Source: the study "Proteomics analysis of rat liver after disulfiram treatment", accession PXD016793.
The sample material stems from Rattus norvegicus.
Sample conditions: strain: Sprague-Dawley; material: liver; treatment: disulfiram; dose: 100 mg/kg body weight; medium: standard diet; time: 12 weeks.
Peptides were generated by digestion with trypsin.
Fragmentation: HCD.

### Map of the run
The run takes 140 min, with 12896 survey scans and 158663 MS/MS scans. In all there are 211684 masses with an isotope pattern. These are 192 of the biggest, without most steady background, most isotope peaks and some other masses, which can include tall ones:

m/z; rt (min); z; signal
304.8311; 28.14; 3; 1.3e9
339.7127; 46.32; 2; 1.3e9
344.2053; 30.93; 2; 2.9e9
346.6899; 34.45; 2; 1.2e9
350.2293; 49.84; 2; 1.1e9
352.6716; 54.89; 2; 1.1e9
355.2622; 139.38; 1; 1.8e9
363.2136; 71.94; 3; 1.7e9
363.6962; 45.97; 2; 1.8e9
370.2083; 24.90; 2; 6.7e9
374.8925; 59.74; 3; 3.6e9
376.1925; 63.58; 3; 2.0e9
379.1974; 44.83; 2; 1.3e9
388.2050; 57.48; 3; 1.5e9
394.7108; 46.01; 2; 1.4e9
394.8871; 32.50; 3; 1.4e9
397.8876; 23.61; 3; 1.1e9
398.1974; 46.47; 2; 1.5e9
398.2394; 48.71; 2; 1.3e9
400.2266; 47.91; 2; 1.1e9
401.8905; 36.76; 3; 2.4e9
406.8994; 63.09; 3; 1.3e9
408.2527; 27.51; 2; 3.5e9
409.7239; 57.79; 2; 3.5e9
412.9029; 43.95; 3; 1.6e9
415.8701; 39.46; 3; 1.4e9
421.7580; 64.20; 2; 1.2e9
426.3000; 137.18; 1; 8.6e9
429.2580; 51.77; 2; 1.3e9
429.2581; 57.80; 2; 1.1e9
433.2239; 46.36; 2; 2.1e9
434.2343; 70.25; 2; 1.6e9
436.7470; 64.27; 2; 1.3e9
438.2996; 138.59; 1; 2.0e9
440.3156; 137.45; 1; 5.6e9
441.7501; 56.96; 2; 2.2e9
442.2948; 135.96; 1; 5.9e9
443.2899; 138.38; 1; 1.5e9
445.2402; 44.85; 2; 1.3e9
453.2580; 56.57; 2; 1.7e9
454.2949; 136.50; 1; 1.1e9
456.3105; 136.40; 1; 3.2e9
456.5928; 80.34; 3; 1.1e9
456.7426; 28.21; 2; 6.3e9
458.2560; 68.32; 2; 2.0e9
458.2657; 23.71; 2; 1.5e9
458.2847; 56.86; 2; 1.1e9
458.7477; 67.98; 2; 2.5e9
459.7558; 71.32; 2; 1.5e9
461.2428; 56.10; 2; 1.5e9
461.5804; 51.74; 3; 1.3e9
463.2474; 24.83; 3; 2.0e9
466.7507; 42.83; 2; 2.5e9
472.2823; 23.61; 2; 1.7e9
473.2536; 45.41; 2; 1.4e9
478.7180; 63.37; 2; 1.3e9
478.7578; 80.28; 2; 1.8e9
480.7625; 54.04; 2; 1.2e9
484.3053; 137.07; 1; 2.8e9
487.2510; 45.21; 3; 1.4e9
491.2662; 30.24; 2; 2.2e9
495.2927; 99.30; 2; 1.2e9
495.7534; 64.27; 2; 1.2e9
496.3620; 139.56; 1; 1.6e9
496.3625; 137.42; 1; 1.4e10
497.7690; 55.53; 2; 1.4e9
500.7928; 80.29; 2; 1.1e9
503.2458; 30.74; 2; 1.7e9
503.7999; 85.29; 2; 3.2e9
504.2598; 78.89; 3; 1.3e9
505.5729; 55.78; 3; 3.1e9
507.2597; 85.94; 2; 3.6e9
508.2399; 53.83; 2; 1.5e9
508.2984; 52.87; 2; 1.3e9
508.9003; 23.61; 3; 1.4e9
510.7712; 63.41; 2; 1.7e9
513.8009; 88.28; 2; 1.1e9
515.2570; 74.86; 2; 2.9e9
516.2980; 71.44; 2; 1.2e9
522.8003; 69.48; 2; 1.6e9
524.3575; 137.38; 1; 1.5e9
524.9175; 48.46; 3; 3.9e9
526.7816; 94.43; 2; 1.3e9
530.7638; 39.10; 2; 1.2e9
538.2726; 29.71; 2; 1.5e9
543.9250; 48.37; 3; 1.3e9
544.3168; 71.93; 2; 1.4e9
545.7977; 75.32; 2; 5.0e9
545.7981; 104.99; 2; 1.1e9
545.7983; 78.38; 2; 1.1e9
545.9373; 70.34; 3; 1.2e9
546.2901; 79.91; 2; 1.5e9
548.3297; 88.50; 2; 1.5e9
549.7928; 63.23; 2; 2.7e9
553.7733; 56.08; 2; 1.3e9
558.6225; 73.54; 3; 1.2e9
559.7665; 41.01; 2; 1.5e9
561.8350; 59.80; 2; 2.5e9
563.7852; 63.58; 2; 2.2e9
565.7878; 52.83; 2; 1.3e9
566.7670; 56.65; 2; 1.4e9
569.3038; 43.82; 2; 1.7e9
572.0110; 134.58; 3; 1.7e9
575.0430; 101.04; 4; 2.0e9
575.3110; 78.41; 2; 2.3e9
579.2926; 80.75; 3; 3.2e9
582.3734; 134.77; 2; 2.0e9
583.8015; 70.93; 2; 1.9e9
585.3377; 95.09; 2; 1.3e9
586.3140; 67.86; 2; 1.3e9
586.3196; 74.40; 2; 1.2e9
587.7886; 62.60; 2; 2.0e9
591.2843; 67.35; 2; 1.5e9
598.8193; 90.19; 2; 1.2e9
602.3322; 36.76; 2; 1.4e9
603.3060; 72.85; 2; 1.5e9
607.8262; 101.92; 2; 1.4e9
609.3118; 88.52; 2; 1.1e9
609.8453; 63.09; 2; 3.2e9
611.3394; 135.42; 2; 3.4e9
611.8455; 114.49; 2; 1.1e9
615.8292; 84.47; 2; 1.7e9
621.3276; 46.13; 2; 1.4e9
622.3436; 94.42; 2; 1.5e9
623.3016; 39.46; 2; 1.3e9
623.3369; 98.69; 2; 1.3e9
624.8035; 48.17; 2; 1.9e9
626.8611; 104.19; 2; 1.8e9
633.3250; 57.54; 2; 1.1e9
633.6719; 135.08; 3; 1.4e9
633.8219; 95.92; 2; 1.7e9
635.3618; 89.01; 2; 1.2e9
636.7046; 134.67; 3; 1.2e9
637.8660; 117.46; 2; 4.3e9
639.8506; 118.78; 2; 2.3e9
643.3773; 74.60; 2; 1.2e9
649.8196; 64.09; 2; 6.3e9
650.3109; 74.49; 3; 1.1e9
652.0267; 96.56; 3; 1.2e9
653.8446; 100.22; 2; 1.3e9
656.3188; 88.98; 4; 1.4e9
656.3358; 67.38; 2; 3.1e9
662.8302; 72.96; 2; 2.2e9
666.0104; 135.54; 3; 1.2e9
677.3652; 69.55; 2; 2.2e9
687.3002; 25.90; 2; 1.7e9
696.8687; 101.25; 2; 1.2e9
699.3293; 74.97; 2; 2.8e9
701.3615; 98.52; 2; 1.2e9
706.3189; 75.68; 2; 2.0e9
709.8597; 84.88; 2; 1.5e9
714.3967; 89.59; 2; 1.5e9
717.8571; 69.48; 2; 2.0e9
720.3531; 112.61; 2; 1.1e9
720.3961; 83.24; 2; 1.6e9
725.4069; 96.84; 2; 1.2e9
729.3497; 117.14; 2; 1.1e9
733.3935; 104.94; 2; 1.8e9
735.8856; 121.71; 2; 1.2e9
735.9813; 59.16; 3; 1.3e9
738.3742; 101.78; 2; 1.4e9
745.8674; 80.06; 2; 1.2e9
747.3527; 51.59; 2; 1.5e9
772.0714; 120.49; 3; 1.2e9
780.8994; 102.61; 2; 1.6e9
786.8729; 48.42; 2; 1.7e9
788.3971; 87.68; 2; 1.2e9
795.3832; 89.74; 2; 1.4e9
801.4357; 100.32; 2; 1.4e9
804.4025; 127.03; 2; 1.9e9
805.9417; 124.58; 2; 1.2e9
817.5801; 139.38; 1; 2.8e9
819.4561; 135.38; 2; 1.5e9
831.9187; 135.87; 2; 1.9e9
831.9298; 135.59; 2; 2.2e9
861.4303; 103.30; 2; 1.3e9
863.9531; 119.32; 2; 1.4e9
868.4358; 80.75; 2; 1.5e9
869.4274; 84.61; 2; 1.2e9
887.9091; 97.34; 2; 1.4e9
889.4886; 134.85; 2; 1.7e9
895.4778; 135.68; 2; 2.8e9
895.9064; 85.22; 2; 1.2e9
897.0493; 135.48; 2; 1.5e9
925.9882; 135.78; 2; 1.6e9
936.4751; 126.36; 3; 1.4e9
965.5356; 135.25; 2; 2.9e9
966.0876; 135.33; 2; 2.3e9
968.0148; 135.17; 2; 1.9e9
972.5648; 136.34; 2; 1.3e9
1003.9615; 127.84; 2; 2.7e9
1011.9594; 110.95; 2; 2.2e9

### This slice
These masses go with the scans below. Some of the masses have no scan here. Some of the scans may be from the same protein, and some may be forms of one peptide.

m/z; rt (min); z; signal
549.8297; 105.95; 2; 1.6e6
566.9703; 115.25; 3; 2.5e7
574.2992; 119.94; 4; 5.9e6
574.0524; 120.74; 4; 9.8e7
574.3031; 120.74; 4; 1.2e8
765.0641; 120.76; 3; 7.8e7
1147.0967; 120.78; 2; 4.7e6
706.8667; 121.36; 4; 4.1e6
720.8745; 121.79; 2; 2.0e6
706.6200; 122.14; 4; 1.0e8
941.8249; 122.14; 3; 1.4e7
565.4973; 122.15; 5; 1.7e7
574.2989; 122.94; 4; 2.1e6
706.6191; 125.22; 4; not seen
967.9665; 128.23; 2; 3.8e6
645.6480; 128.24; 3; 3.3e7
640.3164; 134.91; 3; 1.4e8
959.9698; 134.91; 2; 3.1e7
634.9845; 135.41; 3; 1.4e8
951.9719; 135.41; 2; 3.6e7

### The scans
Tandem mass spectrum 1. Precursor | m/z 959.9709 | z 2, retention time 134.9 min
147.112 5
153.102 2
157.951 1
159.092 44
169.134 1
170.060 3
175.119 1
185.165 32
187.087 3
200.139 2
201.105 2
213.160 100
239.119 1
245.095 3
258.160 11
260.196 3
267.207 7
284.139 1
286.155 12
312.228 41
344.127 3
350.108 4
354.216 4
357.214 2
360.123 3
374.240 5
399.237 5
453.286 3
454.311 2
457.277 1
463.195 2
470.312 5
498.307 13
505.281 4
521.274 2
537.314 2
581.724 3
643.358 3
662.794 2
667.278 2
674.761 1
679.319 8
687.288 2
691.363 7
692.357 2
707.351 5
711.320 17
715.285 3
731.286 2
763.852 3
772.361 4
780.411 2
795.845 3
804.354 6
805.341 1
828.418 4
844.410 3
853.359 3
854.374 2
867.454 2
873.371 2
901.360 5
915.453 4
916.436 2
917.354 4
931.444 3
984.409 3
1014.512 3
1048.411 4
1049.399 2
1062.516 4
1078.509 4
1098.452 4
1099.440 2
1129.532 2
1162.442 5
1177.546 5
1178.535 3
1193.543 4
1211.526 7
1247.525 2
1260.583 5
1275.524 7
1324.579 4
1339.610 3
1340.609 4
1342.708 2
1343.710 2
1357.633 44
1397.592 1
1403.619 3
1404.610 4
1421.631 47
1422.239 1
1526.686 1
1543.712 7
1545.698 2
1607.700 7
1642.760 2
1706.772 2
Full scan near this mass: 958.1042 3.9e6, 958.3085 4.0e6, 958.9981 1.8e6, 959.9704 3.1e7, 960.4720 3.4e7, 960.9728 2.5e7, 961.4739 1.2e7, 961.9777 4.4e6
Top candidate: VLVWPM[Oxidation]DFSHWMNIK - 0.75; else VLVWPMDFSHWM[Oxidation]NIK - 0.20
Matched peaks for the leading candidate: 213.160 -> b2; 1421.631 -> y11; 1357.633 -> y11-CH4SO; 159.092 -> W immonium; 312.228 -> b3; 185.165 -> a2; 711.320 -> y11++; 498.307 -> b4; 286.155 -> internal VW; 258.160 -> internal VW-CO; 679.319 -> y11-CH4SO++; 1607.700 -> y12; 1543.712 -> y12-CH4SO; 691.363 -> y5; 804.354 -> y12++; 470.312 -> a4; 374.240 -> y3; 147.112 -> y1; 1260.583 -> y10-CH4SO; 1177.546 -> y9; 399.237 -> internal LVW; 772.361 -> y12-CH4SO++; 1404.610 -> y11-NH3; 1324.579 -> y10; 1062.516 -> y8; 505.281 -> y4; 915.453 -> y7; 828.418 -> y6; 795.845 -> y12-NH3++; 1403.619 -> y11-H2O; 245.095 -> internal PM[Oxidation]; 260.196 -> y2; 360.123 -> internal PM[Oxidation]D; 731.286 -> internal PM[Oxidation]DFSH; 662.794 -> y10++; 1545.698 -> b12; 1706.772 -> y13; 357.214 -> y3-NH3; 284.139 -> internal WP

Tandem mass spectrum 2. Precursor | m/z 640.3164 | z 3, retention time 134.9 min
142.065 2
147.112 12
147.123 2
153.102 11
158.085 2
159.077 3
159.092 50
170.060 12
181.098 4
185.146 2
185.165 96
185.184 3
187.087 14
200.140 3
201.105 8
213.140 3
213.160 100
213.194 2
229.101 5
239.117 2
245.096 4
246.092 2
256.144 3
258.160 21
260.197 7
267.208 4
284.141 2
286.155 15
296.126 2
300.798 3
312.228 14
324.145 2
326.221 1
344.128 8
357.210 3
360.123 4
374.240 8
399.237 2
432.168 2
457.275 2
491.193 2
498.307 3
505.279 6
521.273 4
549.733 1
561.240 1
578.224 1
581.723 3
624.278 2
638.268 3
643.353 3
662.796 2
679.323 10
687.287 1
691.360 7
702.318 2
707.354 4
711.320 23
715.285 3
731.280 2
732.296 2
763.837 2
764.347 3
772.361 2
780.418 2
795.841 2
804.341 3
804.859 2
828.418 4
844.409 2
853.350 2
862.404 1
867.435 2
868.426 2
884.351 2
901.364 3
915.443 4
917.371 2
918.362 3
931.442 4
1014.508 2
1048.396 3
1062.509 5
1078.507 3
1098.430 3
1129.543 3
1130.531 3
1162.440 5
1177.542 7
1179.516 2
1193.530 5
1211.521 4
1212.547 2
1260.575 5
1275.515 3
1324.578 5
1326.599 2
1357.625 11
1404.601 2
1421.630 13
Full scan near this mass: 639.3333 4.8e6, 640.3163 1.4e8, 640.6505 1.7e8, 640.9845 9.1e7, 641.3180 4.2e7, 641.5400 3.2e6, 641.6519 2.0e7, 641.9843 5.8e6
Top candidate: VLVWPM[Oxidation]DFSHWMNIK - 0.85; else VLVWPMDFSHWM[Oxidation]NIK - 0.15
Matched peaks for the leading candidate: 213.160 -> b2; 185.165 -> a2; 159.092 -> W immonium; 711.320 -> y11++; 258.160 -> internal VW-CO; 286.155 -> internal VW; 312.228 -> b3; 1421.630 -> y11; 147.112 -> y1; 1357.625 -> y11-CH4SO; 679.323 -> y11-CH4SO++; 374.240 -> y3; 1177.542 -> y9; 691.360 -> y5; 260.197 -> y2; 505.279 -> y4; 1260.575 -> y10-CH4SO; 1324.578 -> y10; 1062.509 -> y8; 245.096 -> internal PM[Oxidation]; 915.443 -> y7; 828.418 -> y6; 360.123 -> internal PM[Oxidation]D; 764.347 -> b12-H2O++; 498.307 -> b4; 256.144 -> internal WP-CO; 357.210 -> y3-NH3; 399.237 -> internal LVW; 731.280 -> internal PM[Oxidation]DFSH; 284.141 -> internal WP; 1404.601 -> y11-NH3; 702.318 -> y11-H2O++; 662.796 -> y10++; 795.841 -> y12-NH3++; 246.092 -> internal MN; 324.145 -> internal HW; 432.168 -> internal WMN

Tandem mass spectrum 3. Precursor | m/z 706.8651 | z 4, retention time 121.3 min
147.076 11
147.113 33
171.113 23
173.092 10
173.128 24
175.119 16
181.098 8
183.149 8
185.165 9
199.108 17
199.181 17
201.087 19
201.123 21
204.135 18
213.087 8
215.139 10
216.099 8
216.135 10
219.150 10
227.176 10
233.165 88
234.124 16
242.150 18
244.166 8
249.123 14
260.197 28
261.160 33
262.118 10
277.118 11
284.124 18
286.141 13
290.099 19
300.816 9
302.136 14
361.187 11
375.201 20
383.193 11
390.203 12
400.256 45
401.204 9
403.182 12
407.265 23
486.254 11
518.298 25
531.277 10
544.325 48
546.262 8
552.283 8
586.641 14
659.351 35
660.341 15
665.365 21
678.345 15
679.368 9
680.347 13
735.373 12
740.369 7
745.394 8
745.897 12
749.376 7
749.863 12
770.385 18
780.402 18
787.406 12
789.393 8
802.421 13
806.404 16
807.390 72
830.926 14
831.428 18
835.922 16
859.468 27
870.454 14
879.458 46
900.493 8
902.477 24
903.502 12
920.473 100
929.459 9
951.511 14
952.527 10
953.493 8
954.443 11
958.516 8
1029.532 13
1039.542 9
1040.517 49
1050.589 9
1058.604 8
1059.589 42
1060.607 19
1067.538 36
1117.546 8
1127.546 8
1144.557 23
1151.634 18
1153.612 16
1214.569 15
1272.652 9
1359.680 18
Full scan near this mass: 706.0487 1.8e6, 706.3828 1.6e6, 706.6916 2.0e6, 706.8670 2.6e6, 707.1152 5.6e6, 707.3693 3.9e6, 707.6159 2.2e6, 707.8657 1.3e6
Top candidate: SSDLKFEIFPTSISKDELQN[Deamidated]HFIK - 0.99
Matched peaks: 920.473 -> b8; 233.165 -> internal IF-CO; 807.390 -> b7; 544.325 -> y4; 879.458 -> y15++; 1067.538 -> b9; 659.351 -> y5; 261.160 -> internal IF; 147.113 -> y1; 260.197 -> y2; 518.298 -> internal LKFE; 173.128 -> internal SI-CO; 407.265 -> y3; 171.113 -> internal PT-CO; 1144.557 -> y9; 201.123 -> internal SI; 290.099 -> b3; 770.385 -> y6-NH3; 204.135 -> y3++; 242.150 -> internal LQ; 1359.680 -> y11; 831.428 -> y14++ M+1; 780.402 -> y13++; 199.108 -> internal PT; 678.345 -> b6; 660.341 -> b6-H2O; 830.926 -> y14++; 870.454 -> y15-H2O++; 249.123 -> internal FE-CO; 586.641 -> y15+++; 680.347 -> y11++; 286.141 -> internal PTS; 1029.532 -> y8; 390.203 -> internal FEI; 787.406 -> y6; 403.182 -> b4; 147.076 -> a2; 486.254 -> internal KDEL; 277.118 -> internal FE; 531.277 -> b5; 216.135 -> internal SK; 1272.652 -> y10; 1039.542 -> a9; 900.493 -> y7; 181.098 -> internal PT-H2O; 1127.546 -> y9-NH3

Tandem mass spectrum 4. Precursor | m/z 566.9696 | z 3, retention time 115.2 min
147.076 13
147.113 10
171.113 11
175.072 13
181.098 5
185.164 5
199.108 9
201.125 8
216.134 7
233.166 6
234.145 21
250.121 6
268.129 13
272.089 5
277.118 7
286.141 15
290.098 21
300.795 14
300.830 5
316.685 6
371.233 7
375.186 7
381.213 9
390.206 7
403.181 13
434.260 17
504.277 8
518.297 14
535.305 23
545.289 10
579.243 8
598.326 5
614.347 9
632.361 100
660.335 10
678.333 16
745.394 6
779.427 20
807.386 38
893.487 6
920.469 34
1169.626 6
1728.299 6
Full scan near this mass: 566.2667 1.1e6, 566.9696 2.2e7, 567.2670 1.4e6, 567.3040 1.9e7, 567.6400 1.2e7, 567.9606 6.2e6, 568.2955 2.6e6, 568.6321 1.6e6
Compared with scan 3, this peptide measures about 1125.54 Da lighter. The peaks in common include scan 3's b3, b4, b7, b8 and y1. Moved by the same mass, divided by the ion's charge: that scan's y15++ to 316.685 (y6++ here).
Top candidate: SSDLKFEIFPTSISK - 0.99
Matched peaks: 632.361 -> y6; 807.386 -> b7; 920.469 -> b8; 535.305 -> y5; 234.145 -> y2; 290.098 -> b3; 779.427 -> y7; 434.260 -> y4; 286.141 -> internal PTS; 518.297 -> internal LKFE; 175.072 -> b2; 268.129 -> internal PTS-H2O; 147.076 -> a2; 403.181 -> b4; 171.113 -> internal PT-CO; 147.113 -> y1; 660.335 -> b6-H2O; 381.213 -> y7-H2O++; 199.108 -> internal PT; 614.347 -> y6-H2O; 201.125 -> internal SI; 504.277 -> internal DLKF; 216.134 -> y2-H2O; 277.118 -> internal FE; 375.186 -> a4; 316.685 -> y6++; 272.089 -> b3-H2O; 181.098 -> internal PT-H2O

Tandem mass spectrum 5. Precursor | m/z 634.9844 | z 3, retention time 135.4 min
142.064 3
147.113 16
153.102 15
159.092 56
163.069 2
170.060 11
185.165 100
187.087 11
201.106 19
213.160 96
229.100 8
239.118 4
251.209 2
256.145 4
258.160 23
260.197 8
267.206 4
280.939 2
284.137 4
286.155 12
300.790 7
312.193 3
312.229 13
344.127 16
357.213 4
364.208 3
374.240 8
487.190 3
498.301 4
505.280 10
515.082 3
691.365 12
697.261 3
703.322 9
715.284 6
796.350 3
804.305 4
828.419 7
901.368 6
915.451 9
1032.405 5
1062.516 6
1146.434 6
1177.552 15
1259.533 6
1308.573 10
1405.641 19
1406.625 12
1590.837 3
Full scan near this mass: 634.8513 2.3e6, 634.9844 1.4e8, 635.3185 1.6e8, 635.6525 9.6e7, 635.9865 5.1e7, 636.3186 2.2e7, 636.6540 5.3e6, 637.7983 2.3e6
Against scan 2, the neutral mass is about 16.00 Da lighter. Shared peaks include scan 2's y2, y3, y4, y5, y6, y7, y8 and y9. Shifted by that mass, divided by the ion's charge: that scan's y11 to 1405.641, y11++ to 703.322.
Top candidate: VLVWPMDFSHWMNIK - 0.99
Matched peaks: 185.165 -> a2; 213.160 -> b2; 159.092 -> W immonium; 258.160 -> internal VW-CO; 1405.641 -> y11; 201.106 -> internal PM-CO; 344.127 -> internal PMD; 147.113 -> y1; 1177.552 -> y9; 312.229 -> b3; 286.155 -> internal VW; 691.365 -> y5; 505.280 -> y4; 703.322 -> y11++; 915.451 -> y7; 229.100 -> internal PM; 260.197 -> y2; 374.240 -> y3; 828.419 -> y6; 1062.516 -> y8; 715.284 -> internal PMDFSH; 357.213 -> y3-NH3; 256.145 -> internal WP-CO; 284.137 -> internal WP

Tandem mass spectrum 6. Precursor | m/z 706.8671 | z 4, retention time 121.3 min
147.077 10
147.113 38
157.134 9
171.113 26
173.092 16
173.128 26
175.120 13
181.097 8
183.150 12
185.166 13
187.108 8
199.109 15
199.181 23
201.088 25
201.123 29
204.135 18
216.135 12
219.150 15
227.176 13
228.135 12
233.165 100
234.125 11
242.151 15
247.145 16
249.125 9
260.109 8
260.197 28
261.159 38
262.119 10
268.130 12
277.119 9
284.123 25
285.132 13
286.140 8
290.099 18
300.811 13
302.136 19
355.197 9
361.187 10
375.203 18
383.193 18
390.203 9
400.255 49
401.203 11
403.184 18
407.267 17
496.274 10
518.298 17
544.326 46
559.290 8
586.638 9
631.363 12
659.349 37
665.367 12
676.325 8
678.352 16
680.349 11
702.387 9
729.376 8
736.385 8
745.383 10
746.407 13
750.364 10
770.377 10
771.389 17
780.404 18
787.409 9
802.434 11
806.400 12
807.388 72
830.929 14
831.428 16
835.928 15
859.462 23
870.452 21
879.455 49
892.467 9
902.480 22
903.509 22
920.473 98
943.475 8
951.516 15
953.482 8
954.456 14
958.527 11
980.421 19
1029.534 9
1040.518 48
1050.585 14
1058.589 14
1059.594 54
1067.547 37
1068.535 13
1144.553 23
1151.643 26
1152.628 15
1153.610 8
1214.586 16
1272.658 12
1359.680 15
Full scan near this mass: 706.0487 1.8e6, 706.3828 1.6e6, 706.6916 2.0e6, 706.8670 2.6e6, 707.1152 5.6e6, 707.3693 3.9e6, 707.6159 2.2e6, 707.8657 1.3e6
The same precursor as scan 3 and at about the same time. The peaks in common include that scan's y9, y10, y11, y11++, y13++, y14++, y15++ and y15+++.
Top candidate: SSDLKFEIFPTSISKDELQN[Deamidated]HFIK - 0.98
Matched peaks: 920.473 -> b8; 807.388 -> b7; 879.455 -> y15++; 544.326 -> y4; 147.113 -> y1; 1067.547 -> b9; 659.349 -> y5; 260.197 -> y2; 1144.553 -> y9; 870.452 -> y15-H2O++; 290.099 -> b3; 780.404 -> y13++; 204.135 -> y3++; 403.184 -> b4; 771.389 -> y13-H2O++; 407.267 -> y3; 518.298 -> internal LKFE; 831.428 -> y14++ M+1; 678.352 -> b6; 1359.680 -> y11; 830.929 -> y14++; 954.456 -> b17-NH3++; 268.130 -> internal PTS-H2O; 1272.658 -> y10; 680.349 -> y11++; 770.377 -> y6-NH3; 147.077 -> a2; 787.409 -> y6; 1029.534 -> y8; 586.638 -> y15+++; 390.203 -> internal FEI; 286.140 -> internal PTS

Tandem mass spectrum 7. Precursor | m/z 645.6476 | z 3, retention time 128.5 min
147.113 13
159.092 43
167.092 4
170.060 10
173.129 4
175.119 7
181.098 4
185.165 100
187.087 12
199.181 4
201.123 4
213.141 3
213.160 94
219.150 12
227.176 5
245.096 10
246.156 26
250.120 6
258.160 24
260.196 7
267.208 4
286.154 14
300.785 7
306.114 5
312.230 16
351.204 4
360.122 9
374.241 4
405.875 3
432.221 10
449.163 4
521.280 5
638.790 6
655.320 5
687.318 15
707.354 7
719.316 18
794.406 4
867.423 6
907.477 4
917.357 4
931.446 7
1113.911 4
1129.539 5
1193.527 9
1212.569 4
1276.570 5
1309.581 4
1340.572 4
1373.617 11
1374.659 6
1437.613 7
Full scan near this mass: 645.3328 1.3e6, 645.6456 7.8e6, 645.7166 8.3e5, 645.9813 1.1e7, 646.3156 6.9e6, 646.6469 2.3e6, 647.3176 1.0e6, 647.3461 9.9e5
Relative to scan 2, the neutral mass is about 15.99 Da heavier. Recurring here: that scan's b2, b3, y1, y2 and y3. Shifted by that mass: that scan's y4 to 521.280, y5 to 707.354, y7 to 931.446, y9 to 1193.527, y10 to 1340.572.
Top candidate: VLVWPM[Oxidation]DFSHWM[Oxidation]NIK - 0.99
Matched peaks: 185.165 -> a2; 213.160 -> b2; 159.092 -> W immonium; 258.160 -> internal VW-CO; 719.316 -> y11++; 312.230 -> b3; 687.318 -> y11-CH4SO++; 286.154 -> internal VW; 147.113 -> y1; 245.096 -> internal PM[Oxidation]; 360.122 -> internal PM[Oxidation]D; 1193.527 -> y9; 707.354 -> y5; 260.196 -> y2; 1437.613 -> y11; 931.446 -> y7; 521.280 -> y4; 1129.539 -> y9-CH4SO; 1276.570 -> y10-CH4SO; 1340.572 -> y10; 374.241 -> y3

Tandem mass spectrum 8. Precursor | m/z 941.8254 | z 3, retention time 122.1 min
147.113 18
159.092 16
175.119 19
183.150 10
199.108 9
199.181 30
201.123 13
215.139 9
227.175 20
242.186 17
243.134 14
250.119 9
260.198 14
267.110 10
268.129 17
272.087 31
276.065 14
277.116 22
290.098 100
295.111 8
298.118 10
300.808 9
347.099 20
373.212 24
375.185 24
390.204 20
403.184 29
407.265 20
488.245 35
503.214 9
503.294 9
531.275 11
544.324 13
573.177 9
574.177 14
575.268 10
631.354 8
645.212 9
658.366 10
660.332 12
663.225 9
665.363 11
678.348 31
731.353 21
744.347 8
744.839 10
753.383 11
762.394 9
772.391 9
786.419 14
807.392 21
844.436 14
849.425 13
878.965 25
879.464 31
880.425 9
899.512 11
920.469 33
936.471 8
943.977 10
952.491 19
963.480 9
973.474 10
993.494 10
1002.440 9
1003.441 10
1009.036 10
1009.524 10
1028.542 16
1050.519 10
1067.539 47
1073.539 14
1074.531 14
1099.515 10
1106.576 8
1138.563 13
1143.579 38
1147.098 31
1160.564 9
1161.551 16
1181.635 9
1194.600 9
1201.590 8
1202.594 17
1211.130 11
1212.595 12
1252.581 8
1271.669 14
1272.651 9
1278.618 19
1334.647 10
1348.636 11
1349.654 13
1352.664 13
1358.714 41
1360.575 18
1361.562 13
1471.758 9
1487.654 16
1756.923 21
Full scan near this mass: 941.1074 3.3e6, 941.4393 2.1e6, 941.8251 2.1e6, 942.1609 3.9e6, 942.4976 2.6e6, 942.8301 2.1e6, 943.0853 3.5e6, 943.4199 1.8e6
Compared with scan 3, the neutral mass is about 0.98 Da lighter. Recurring here: that scan's b6, b7, b8, b9, y1, y2, y3 and y4. Moved by the same mass: that scan's y5 to 658.366, y6 to 786.419, y7 to 899.512, y8 to 1028.542, y9 to 1143.579.
Top candidate: SSDLKFEIFPTSISKDELQNHFIK - 0.99
Matched peaks: 290.098 -> b3; 1067.539 -> b9; 1358.714 -> y11; 1143.579 -> y9; 920.469 -> b8; 879.464 -> y15++ M+1; 1147.098 -> y19++; 678.348 -> b6; 272.087 -> b3-H2O; 403.184 -> b4; 878.965 -> y15++; 375.185 -> a4; 277.116 -> internal FE; 1756.923 -> y15; 807.392 -> b7; 390.204 -> internal FEI; 407.265 -> y3; 952.491 -> y16++; 147.113 -> y1; 242.186 -> y2-H2O; 1028.542 -> y8; 1271.669 -> y10; 260.198 -> y2; 786.419 -> y6; 1074.531 -> b19-H2O++; 243.134 -> internal EI; 1138.563 -> y19-NH3++; 544.324 -> y4; 1352.664 -> b12; 201.123 -> internal SI; 660.332 -> b6-H2O; 899.512 -> y7; 1211.130 -> y20++; 531.275 -> b5; 658.366 -> y5; 1334.647 -> b12-H2O; 943.977 -> y16-NH3++; 1009.036 -> y17++; 1050.519 -> b9-NH3; 215.139 -> internal EI-CO; 199.108 -> internal PT

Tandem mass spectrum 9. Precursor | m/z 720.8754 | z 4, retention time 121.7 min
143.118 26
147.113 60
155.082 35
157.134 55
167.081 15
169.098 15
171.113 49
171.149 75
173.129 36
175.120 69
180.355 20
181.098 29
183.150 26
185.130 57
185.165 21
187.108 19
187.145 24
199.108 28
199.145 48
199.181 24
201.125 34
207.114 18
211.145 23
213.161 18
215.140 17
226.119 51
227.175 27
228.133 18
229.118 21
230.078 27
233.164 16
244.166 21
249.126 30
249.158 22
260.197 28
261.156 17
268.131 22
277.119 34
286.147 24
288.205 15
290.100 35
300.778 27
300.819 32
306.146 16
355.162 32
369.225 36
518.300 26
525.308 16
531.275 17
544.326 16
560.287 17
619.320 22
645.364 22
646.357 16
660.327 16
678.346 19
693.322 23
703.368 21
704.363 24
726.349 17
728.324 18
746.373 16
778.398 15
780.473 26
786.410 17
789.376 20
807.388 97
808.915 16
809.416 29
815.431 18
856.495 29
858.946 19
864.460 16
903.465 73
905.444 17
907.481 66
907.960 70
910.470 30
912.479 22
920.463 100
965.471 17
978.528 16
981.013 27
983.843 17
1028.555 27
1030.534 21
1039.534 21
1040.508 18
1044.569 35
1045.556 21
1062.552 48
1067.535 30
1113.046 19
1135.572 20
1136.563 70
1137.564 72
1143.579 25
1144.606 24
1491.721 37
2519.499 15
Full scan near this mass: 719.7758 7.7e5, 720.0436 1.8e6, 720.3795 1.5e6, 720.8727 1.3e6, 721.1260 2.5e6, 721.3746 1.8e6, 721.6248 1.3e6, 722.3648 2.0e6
Relative to scan 8, this peptide measures about 57.02 Da heavier. Recurring here: that scan's b7, b8, b9, y1, y2, y4, y8 and y9. Moved by the same mass, divided by the ion's charge: that scan's y15++ to 907.481, y16++ to 981.013.
Top candidate: SSDLKFEIFPTSISK[Carbamidomethyl]DELQNHFIK - 0.70; else another sequence or form - 0.30
Matched peaks: 920.463 -> b8; 807.388 -> b7; 907.481 -> y15++; 147.113 -> y1; 290.100 -> b3; 1067.535 -> b9; 260.197 -> y2; 1028.555 -> y8; 981.013 -> y16++; 518.300 -> internal LKFE; 1143.579 -> y9; 1039.534 -> b18-NH3++; 789.376 -> b7-H2O; 678.346 -> b6; 858.946 -> y14++; 531.275 -> b5; 660.327 -> b6-H2O; 864.460 -> y21+++; 544.326 -> y4

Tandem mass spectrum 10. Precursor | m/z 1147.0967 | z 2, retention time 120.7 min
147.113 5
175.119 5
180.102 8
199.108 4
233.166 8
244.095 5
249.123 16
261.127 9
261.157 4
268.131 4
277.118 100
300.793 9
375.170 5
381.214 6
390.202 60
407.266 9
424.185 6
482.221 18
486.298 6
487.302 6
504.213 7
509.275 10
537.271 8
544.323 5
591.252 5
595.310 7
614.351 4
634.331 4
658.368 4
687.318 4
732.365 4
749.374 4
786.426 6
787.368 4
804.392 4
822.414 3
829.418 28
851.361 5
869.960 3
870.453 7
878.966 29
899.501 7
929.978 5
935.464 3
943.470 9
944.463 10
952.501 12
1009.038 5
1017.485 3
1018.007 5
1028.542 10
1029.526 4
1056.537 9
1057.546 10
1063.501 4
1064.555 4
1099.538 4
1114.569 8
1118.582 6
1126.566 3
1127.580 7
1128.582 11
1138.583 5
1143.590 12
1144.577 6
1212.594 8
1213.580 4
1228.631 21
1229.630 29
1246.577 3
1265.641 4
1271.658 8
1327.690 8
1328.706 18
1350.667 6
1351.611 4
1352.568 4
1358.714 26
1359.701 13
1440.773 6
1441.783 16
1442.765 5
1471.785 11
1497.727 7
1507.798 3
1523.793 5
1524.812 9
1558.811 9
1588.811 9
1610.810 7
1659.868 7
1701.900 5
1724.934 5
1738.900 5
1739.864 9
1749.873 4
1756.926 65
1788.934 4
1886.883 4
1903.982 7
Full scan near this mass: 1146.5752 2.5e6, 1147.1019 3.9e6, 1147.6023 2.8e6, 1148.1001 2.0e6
Compared with scan 8, the neutral mass is about 530.28 Da lighter. Recurring here: scan 8's y8, y9, y10, y11, y15, y15++, y16++ and y17++. Moved by the same mass: that scan's b7 to 277.118 (b2 here), b8 to 390.202 (b3 here), b9 to 537.271 (b4 here).
Top candidate: FEIFPTSISKDELQNHFIK - 0.99
Matched peaks: 277.118 -> b2; 1756.926 -> y15; 390.202 -> b3; 878.966 -> y15++; 1358.714 -> y11; 249.123 -> a2; 1143.590 -> y9; 952.501 -> y16++; 1471.785 -> y12; 1028.542 -> y8; 509.275 -> a4; 407.266 -> y3; 1558.811 -> y13; 1271.658 -> y10; 537.271 -> b4; 899.501 -> y7; 1659.868 -> y14; 870.453 -> y15-NH3++; 1903.982 -> y16; 786.426 -> y6; 544.323 -> y4; 147.113 -> y1; 1009.038 -> y17++; 1138.583 -> precursor-NH3++; 1738.900 -> y15-H2O; 634.331 -> b5; 1749.873 -> b15; 1064.555 -> y18-H2O++; 199.108 -> internal PT; 658.368 -> y5; 804.392 -> b7-H2O; 1265.641 -> b11; 614.351 -> internal PTSISK; 822.414 -> b7; 869.960 -> y15-H2O++; 1126.566 -> y9-NH3; 935.464 -> b16-NH3++

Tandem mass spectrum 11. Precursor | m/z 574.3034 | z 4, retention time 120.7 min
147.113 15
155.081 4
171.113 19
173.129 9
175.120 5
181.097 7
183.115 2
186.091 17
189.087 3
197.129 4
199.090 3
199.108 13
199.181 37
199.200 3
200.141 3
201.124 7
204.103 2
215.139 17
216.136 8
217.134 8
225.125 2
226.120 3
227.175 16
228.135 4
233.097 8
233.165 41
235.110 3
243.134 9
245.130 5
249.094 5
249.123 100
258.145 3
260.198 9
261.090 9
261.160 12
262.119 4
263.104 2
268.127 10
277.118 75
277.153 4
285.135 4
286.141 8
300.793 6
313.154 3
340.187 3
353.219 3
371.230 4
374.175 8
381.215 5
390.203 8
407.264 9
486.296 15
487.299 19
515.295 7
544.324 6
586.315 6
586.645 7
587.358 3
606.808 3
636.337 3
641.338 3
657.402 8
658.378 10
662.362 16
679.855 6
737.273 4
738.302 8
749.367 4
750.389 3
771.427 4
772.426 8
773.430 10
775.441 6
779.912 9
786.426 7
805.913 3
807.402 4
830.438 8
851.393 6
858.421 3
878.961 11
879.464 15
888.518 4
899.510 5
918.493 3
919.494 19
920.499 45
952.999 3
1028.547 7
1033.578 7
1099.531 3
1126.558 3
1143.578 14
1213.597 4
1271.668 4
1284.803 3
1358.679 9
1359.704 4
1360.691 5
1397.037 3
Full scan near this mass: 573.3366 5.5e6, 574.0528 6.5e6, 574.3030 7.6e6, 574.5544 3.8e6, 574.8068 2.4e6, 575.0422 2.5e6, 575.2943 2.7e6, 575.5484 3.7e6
Top candidate: FEIFPTSISKDELQNHFIK via the M+1 peak - 0.99
Matched peaks: 249.123 -> a2; 277.118 -> b2; 147.113 -> y1; 879.464 -> y15++ M+1; 1143.578 -> y9; 878.961 -> y15++; 268.127 -> internal PTS-H2O; 779.912 -> y13++; 407.264 -> y3; 260.198 -> y2; 390.203 -> b3; 830.438 -> y14++; 286.141 -> internal PTS; 586.645 -> y15+++ M+1; 786.426 -> y6; 1028.547 -> y8; 544.324 -> y4; 679.855 -> y11++; 586.315 -> y15+++; 899.510 -> y7; 1271.668 -> y10; 641.338 -> y5-NH3; 1126.558 -> y9-NH3; 636.337 -> y10++

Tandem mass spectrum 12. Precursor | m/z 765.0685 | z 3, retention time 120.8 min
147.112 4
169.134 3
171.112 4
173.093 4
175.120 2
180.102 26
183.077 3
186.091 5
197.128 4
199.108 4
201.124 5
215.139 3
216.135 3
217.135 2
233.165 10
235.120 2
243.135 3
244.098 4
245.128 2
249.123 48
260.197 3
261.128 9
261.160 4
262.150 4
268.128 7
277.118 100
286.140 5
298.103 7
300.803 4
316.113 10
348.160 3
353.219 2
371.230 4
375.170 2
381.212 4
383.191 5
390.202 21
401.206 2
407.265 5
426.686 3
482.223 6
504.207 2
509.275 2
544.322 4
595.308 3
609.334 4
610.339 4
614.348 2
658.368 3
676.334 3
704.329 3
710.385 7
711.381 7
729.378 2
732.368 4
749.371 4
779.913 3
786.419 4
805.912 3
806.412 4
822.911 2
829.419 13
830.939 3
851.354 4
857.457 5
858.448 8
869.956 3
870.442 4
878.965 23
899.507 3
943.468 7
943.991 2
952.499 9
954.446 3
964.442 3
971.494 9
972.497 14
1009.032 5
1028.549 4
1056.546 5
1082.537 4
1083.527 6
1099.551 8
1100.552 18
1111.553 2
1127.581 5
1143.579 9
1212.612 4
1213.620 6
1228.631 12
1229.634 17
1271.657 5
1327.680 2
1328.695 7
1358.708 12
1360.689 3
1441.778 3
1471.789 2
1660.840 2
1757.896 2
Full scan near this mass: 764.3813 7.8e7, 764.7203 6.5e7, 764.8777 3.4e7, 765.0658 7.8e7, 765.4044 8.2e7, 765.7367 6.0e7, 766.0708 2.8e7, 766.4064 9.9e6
The same neutral mass as scan 10, in a different charge state and at about the same time. Shared peaks include that scan's y7, y8, y9, y11, y12, y15++, y16++ and y17++.
Top candidate: FEIFPTSISKDELQNHFIK - 0.99
Matched peaks: 277.118 -> b2; 249.123 -> a2; 878.965 -> y15++; 390.202 -> b3; 1358.708 -> y11; 233.165 -> internal IF-CO; 952.499 -> y16++; 1143.579 -> y9; 268.128 -> internal PTS-H2O; 201.124 -> internal SI; 407.265 -> y3; 286.140 -> internal PTS; 1009.032 -> y17++; 199.108 -> internal PT; 870.442 -> y15-NH3++; 147.112 -> y1; 171.112 -> internal PT-CO; 544.322 -> y4; 1028.549 -> y8; 261.160 -> internal IF; 786.419 -> y6; 658.368 -> y5; 899.507 -> y7; 215.139 -> internal EI-CO; 779.913 -> y13++; 869.956 -> y15-H2O++; 243.135 -> internal EI; 260.197 -> y2; 216.135 -> internal SK; 943.991 -> y16-NH3++; 217.135 -> internal FP-CO; 245.128 -> internal FP; 614.348 -> internal PTSISK; 1471.789 -> y12
Looks chimeric with: LM[Oxidation]NESLM[Oxidation]LVTALNPHIGYDK/3 at m/z 764.39, with 261.128 -> b2; 375.170 -> b3; 482.223 -> y4; 595.308 -> y5; 704.329 -> b6; 732.368 -> y6; 829.419 -> y7; 943.468 -> y8; 964.442 -> b8; 1056.546 -> y9; 1127.581 -> y10; 1228.631 -> y11

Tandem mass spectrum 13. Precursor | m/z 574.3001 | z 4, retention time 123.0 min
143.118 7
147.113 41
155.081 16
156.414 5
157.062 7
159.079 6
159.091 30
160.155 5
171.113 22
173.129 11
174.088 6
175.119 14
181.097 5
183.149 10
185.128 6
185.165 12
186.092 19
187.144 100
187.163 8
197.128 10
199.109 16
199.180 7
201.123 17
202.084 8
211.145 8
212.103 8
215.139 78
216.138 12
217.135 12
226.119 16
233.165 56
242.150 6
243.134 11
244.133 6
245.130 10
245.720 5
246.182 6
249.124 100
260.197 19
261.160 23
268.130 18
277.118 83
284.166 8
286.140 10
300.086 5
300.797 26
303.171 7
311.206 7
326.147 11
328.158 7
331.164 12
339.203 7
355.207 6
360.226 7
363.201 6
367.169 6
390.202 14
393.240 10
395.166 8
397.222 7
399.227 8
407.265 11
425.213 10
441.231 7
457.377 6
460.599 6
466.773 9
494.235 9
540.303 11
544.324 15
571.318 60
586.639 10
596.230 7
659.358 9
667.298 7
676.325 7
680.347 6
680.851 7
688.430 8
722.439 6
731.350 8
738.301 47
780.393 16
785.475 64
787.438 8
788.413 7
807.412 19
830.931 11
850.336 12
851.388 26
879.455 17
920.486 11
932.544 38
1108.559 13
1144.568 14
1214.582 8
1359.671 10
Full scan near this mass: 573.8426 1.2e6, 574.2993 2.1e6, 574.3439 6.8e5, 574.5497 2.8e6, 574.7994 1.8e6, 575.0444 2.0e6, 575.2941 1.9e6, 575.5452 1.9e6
Relative to scan 12, the neutral mass is about 0.99 Da heavier. Recurring here: that scan's b2, b3, y1, y2, y3 and y4. Shifted by that mass, divided by the ion's charge: scan 12's y9 to 1144.568, y15++ to 879.455.
Top candidate: FEIFPTSISKDELQN[Deamidated]HFIK - 0.90; else FEIFPTSISKDELQ[Deamidated]NHFIK - 0.05
Matched peaks for the leading candidate: 249.124 -> a2; 277.118 -> b2; 147.113 -> y1; 260.197 -> y2; 268.130 -> internal PTS-H2O; 879.455 -> y15++; 544.324 -> y4; 390.202 -> b3; 1144.568 -> y9; 331.164 -> internal SKD; 830.931 -> y14++; 407.265 -> y3; 286.140 -> internal PTS; 586.639 -> y15+++; 494.235 -> internal LQN[Deamidated]H; 399.227 -> internal PTSI; 680.851 -> y11++ M+1; 680.347 -> y11++

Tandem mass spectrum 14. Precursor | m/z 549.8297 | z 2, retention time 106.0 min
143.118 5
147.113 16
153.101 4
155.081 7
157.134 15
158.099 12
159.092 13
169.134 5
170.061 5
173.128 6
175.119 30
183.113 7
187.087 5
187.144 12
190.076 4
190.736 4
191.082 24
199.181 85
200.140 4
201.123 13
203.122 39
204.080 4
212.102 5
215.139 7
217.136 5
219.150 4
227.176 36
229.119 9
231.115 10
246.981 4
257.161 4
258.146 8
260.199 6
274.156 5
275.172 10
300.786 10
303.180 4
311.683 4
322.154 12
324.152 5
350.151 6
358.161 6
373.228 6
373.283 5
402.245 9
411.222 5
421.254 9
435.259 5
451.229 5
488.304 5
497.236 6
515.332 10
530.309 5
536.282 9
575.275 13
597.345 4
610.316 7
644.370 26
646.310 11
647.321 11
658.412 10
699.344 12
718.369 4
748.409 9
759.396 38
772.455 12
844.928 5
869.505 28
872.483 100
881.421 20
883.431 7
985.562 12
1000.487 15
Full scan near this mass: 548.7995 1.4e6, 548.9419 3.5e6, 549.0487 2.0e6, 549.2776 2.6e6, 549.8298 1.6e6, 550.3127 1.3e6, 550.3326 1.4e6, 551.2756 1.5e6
Top candidate: IILDELVQR - 0.99
Matched peaks: 872.483 -> y7; 199.181 -> a2; 759.396 -> y6; 227.176 -> b2; 175.119 -> y1; 644.370 -> y5; 985.562 -> y8; 515.332 -> y4; 402.245 -> y3; 358.161 -> internal LDE; 303.180 -> y2

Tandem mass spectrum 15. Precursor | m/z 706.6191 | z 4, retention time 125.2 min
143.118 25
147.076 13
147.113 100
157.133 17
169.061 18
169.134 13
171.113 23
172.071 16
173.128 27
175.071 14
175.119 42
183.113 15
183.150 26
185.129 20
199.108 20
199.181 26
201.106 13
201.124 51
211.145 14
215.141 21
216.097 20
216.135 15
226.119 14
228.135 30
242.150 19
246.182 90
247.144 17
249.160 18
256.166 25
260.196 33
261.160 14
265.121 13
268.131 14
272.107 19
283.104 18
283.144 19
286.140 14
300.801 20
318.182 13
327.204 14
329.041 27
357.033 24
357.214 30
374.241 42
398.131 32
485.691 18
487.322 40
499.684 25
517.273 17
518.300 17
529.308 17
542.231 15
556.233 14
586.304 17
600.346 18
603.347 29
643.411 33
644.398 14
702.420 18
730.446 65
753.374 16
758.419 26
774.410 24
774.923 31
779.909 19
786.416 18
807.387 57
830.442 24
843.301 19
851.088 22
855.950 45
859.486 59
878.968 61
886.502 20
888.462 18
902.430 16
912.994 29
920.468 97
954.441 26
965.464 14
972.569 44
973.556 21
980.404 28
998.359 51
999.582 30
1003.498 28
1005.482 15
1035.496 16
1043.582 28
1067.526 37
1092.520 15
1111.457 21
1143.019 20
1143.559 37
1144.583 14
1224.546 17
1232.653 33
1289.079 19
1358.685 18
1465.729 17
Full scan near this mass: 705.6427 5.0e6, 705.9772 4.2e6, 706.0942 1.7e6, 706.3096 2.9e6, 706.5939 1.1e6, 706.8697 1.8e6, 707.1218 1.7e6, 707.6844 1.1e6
The same neutral mass as scan 8, in a different charge state, but 3 min later. Shared peaks include scan 8's b8, b9, y1, y2, y6, y9, y11 and y15++.
Top candidate: SSDLKFEIFPTSISKDELQNHFIK - 0.90
Matched peaks: 147.113 -> y1; 920.468 -> b8; 878.968 -> y15++; 807.387 -> b7; 1067.526 -> b9; 1143.559 -> y9; 260.196 -> y2; 357.214 -> internal DLK; 830.442 -> y14++; 779.909 -> y13++; 1358.685 -> y11; 786.416 -> y6; 586.304 -> y15+++; 1465.729 -> b13; 175.071 -> b2; 286.140 -> internal PTS; 147.076 -> a2

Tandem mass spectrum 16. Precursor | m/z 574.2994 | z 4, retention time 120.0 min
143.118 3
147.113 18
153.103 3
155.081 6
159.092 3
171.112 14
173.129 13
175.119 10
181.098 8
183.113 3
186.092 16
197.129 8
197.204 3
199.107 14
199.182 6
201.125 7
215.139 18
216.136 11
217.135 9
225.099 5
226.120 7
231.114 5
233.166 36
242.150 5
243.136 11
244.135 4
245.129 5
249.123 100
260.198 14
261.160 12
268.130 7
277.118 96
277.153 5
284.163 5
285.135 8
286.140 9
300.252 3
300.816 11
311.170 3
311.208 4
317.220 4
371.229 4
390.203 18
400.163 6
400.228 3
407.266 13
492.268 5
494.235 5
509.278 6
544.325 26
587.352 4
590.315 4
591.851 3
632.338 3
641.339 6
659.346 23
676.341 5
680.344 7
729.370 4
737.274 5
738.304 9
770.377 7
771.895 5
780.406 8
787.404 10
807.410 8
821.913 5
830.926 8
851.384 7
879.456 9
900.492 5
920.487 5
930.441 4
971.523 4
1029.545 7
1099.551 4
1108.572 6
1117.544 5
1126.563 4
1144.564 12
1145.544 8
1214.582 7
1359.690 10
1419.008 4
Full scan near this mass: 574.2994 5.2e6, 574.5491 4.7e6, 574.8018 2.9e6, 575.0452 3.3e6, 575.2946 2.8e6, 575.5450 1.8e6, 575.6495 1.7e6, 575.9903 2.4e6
The same precursor as scan 13, but 3 min earlier. The peaks in common include scan 13's y1, y2, y3, y4, y9, y11++, y14++ and y15++.
Top candidate: FEIFPTSISKDELQN[Deamidated]HFIK - 0.98
Matched peaks: 249.123 -> a2; 277.118 -> b2; 233.166 -> internal IF-CO; 544.325 -> y4; 659.346 -> y5; 215.139 -> internal EI-CO; 147.113 -> y1; 390.203 -> b3; 171.112 -> internal PT-CO; 199.107 -> internal PT; 260.198 -> y2; 173.129 -> internal SI-CO; 407.266 -> y3; 261.160 -> internal IF; 1144.564 -> y9; 216.136 -> internal SK; 243.136 -> internal EI; 1359.690 -> y11; 787.404 -> y6; 879.456 -> y15++; 286.140 -> internal PTS; 217.135 -> internal FP-CO; 830.926 -> y14++; 780.406 -> y13++; 181.098 -> internal PT-H2O; 285.135 -> internal HF; 680.344 -> y11++; 201.125 -> internal SI; 1029.545 -> y8; 268.130 -> internal PTS-H2O; 770.377 -> y6-NH3; 400.163 -> internal N[Deamidated]HF; 821.913 -> y14-H2O++; 494.235 -> internal LQN[Deamidated]H; 900.492 -> y7; 771.895 -> y13-NH3++; 242.150 -> internal LQ; 245.129 -> internal FP; 1126.563 -> y9-H2O; 183.113 -> internal SI-H2O

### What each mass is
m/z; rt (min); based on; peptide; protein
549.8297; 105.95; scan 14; IILDELVQR; Ugt2b (or a close relative)
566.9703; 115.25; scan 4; SSDLKFEIFPTSISK; a variant or close relative of Ugt2b
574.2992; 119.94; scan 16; FEIFPTSISKDELQN[Deamidated]HFIK; a variant or close relative of Ugt2b
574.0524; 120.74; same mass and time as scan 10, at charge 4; FEIFPTSISKDELQNHFIK; a variant or close relative of Ugt2b
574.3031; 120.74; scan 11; FEIFPTSISKDELQNHFIK via the M+1 peak; a variant or close relative of Ugt2b
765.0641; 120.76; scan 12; FEIFPTSISKDELQNHFIK; a variant or close relative of Ugt2b
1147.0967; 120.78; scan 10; FEIFPTSISKDELQNHFIK; a variant or close relative of Ugt2b
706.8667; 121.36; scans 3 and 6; SSDLKFEIFPTSISKDELQN[Deamidated]HFIK; a variant or close relative of Ugt2b
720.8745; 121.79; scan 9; SSDLKFEIFPTSISK[Carbamidomethyl]DELQNHFIK (uncertain); a variant or close relative of Ugt2b, if the peptide is right
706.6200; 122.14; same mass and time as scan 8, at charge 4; SSDLKFEIFPTSISKDELQNHFIK; a variant or close relative of Ugt2b
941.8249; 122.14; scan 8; SSDLKFEIFPTSISKDELQNHFIK; a variant or close relative of Ugt2b
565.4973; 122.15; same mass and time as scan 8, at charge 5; SSDLKFEIFPTSISKDELQNHFIK; a variant or close relative of Ugt2b
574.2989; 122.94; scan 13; FEIFPTSISKDELQN[Deamidated]HFIK (site uncertain); a variant or close relative of Ugt2b
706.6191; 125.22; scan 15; SSDLKFEIFPTSISKDELQNHFIK; a variant or close relative of Ugt2b
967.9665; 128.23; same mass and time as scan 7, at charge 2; VLVWPM[Oxidation]DFSHWM[Oxidation]NIK; Ugt2b
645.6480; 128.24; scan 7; VLVWPM[Oxidation]DFSHWM[Oxidation]NIK; Ugt2b
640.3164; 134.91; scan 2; VLVWPM[Oxidation]DFSHWMNIK (site uncertain); Ugt2b
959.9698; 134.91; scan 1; VLVWPM[Oxidation]DFSHWMNIK (site uncertain); Ugt2b
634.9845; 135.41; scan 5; VLVWPMDFSHWMNIK; Ugt2b
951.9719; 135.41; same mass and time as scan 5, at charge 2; VLVWPMDFSHWMNIK; Ugt2b

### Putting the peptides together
- Scans 1, 2, 3, 4, 5, 6, 7, 8, 10, 11, 12, 13, 14, 15 and 16: 5 peptides of UDP-glucuronosyltransferase 2B2 (Ugt2b, P08541) or of its close relatives. Scan 9 may belong here too.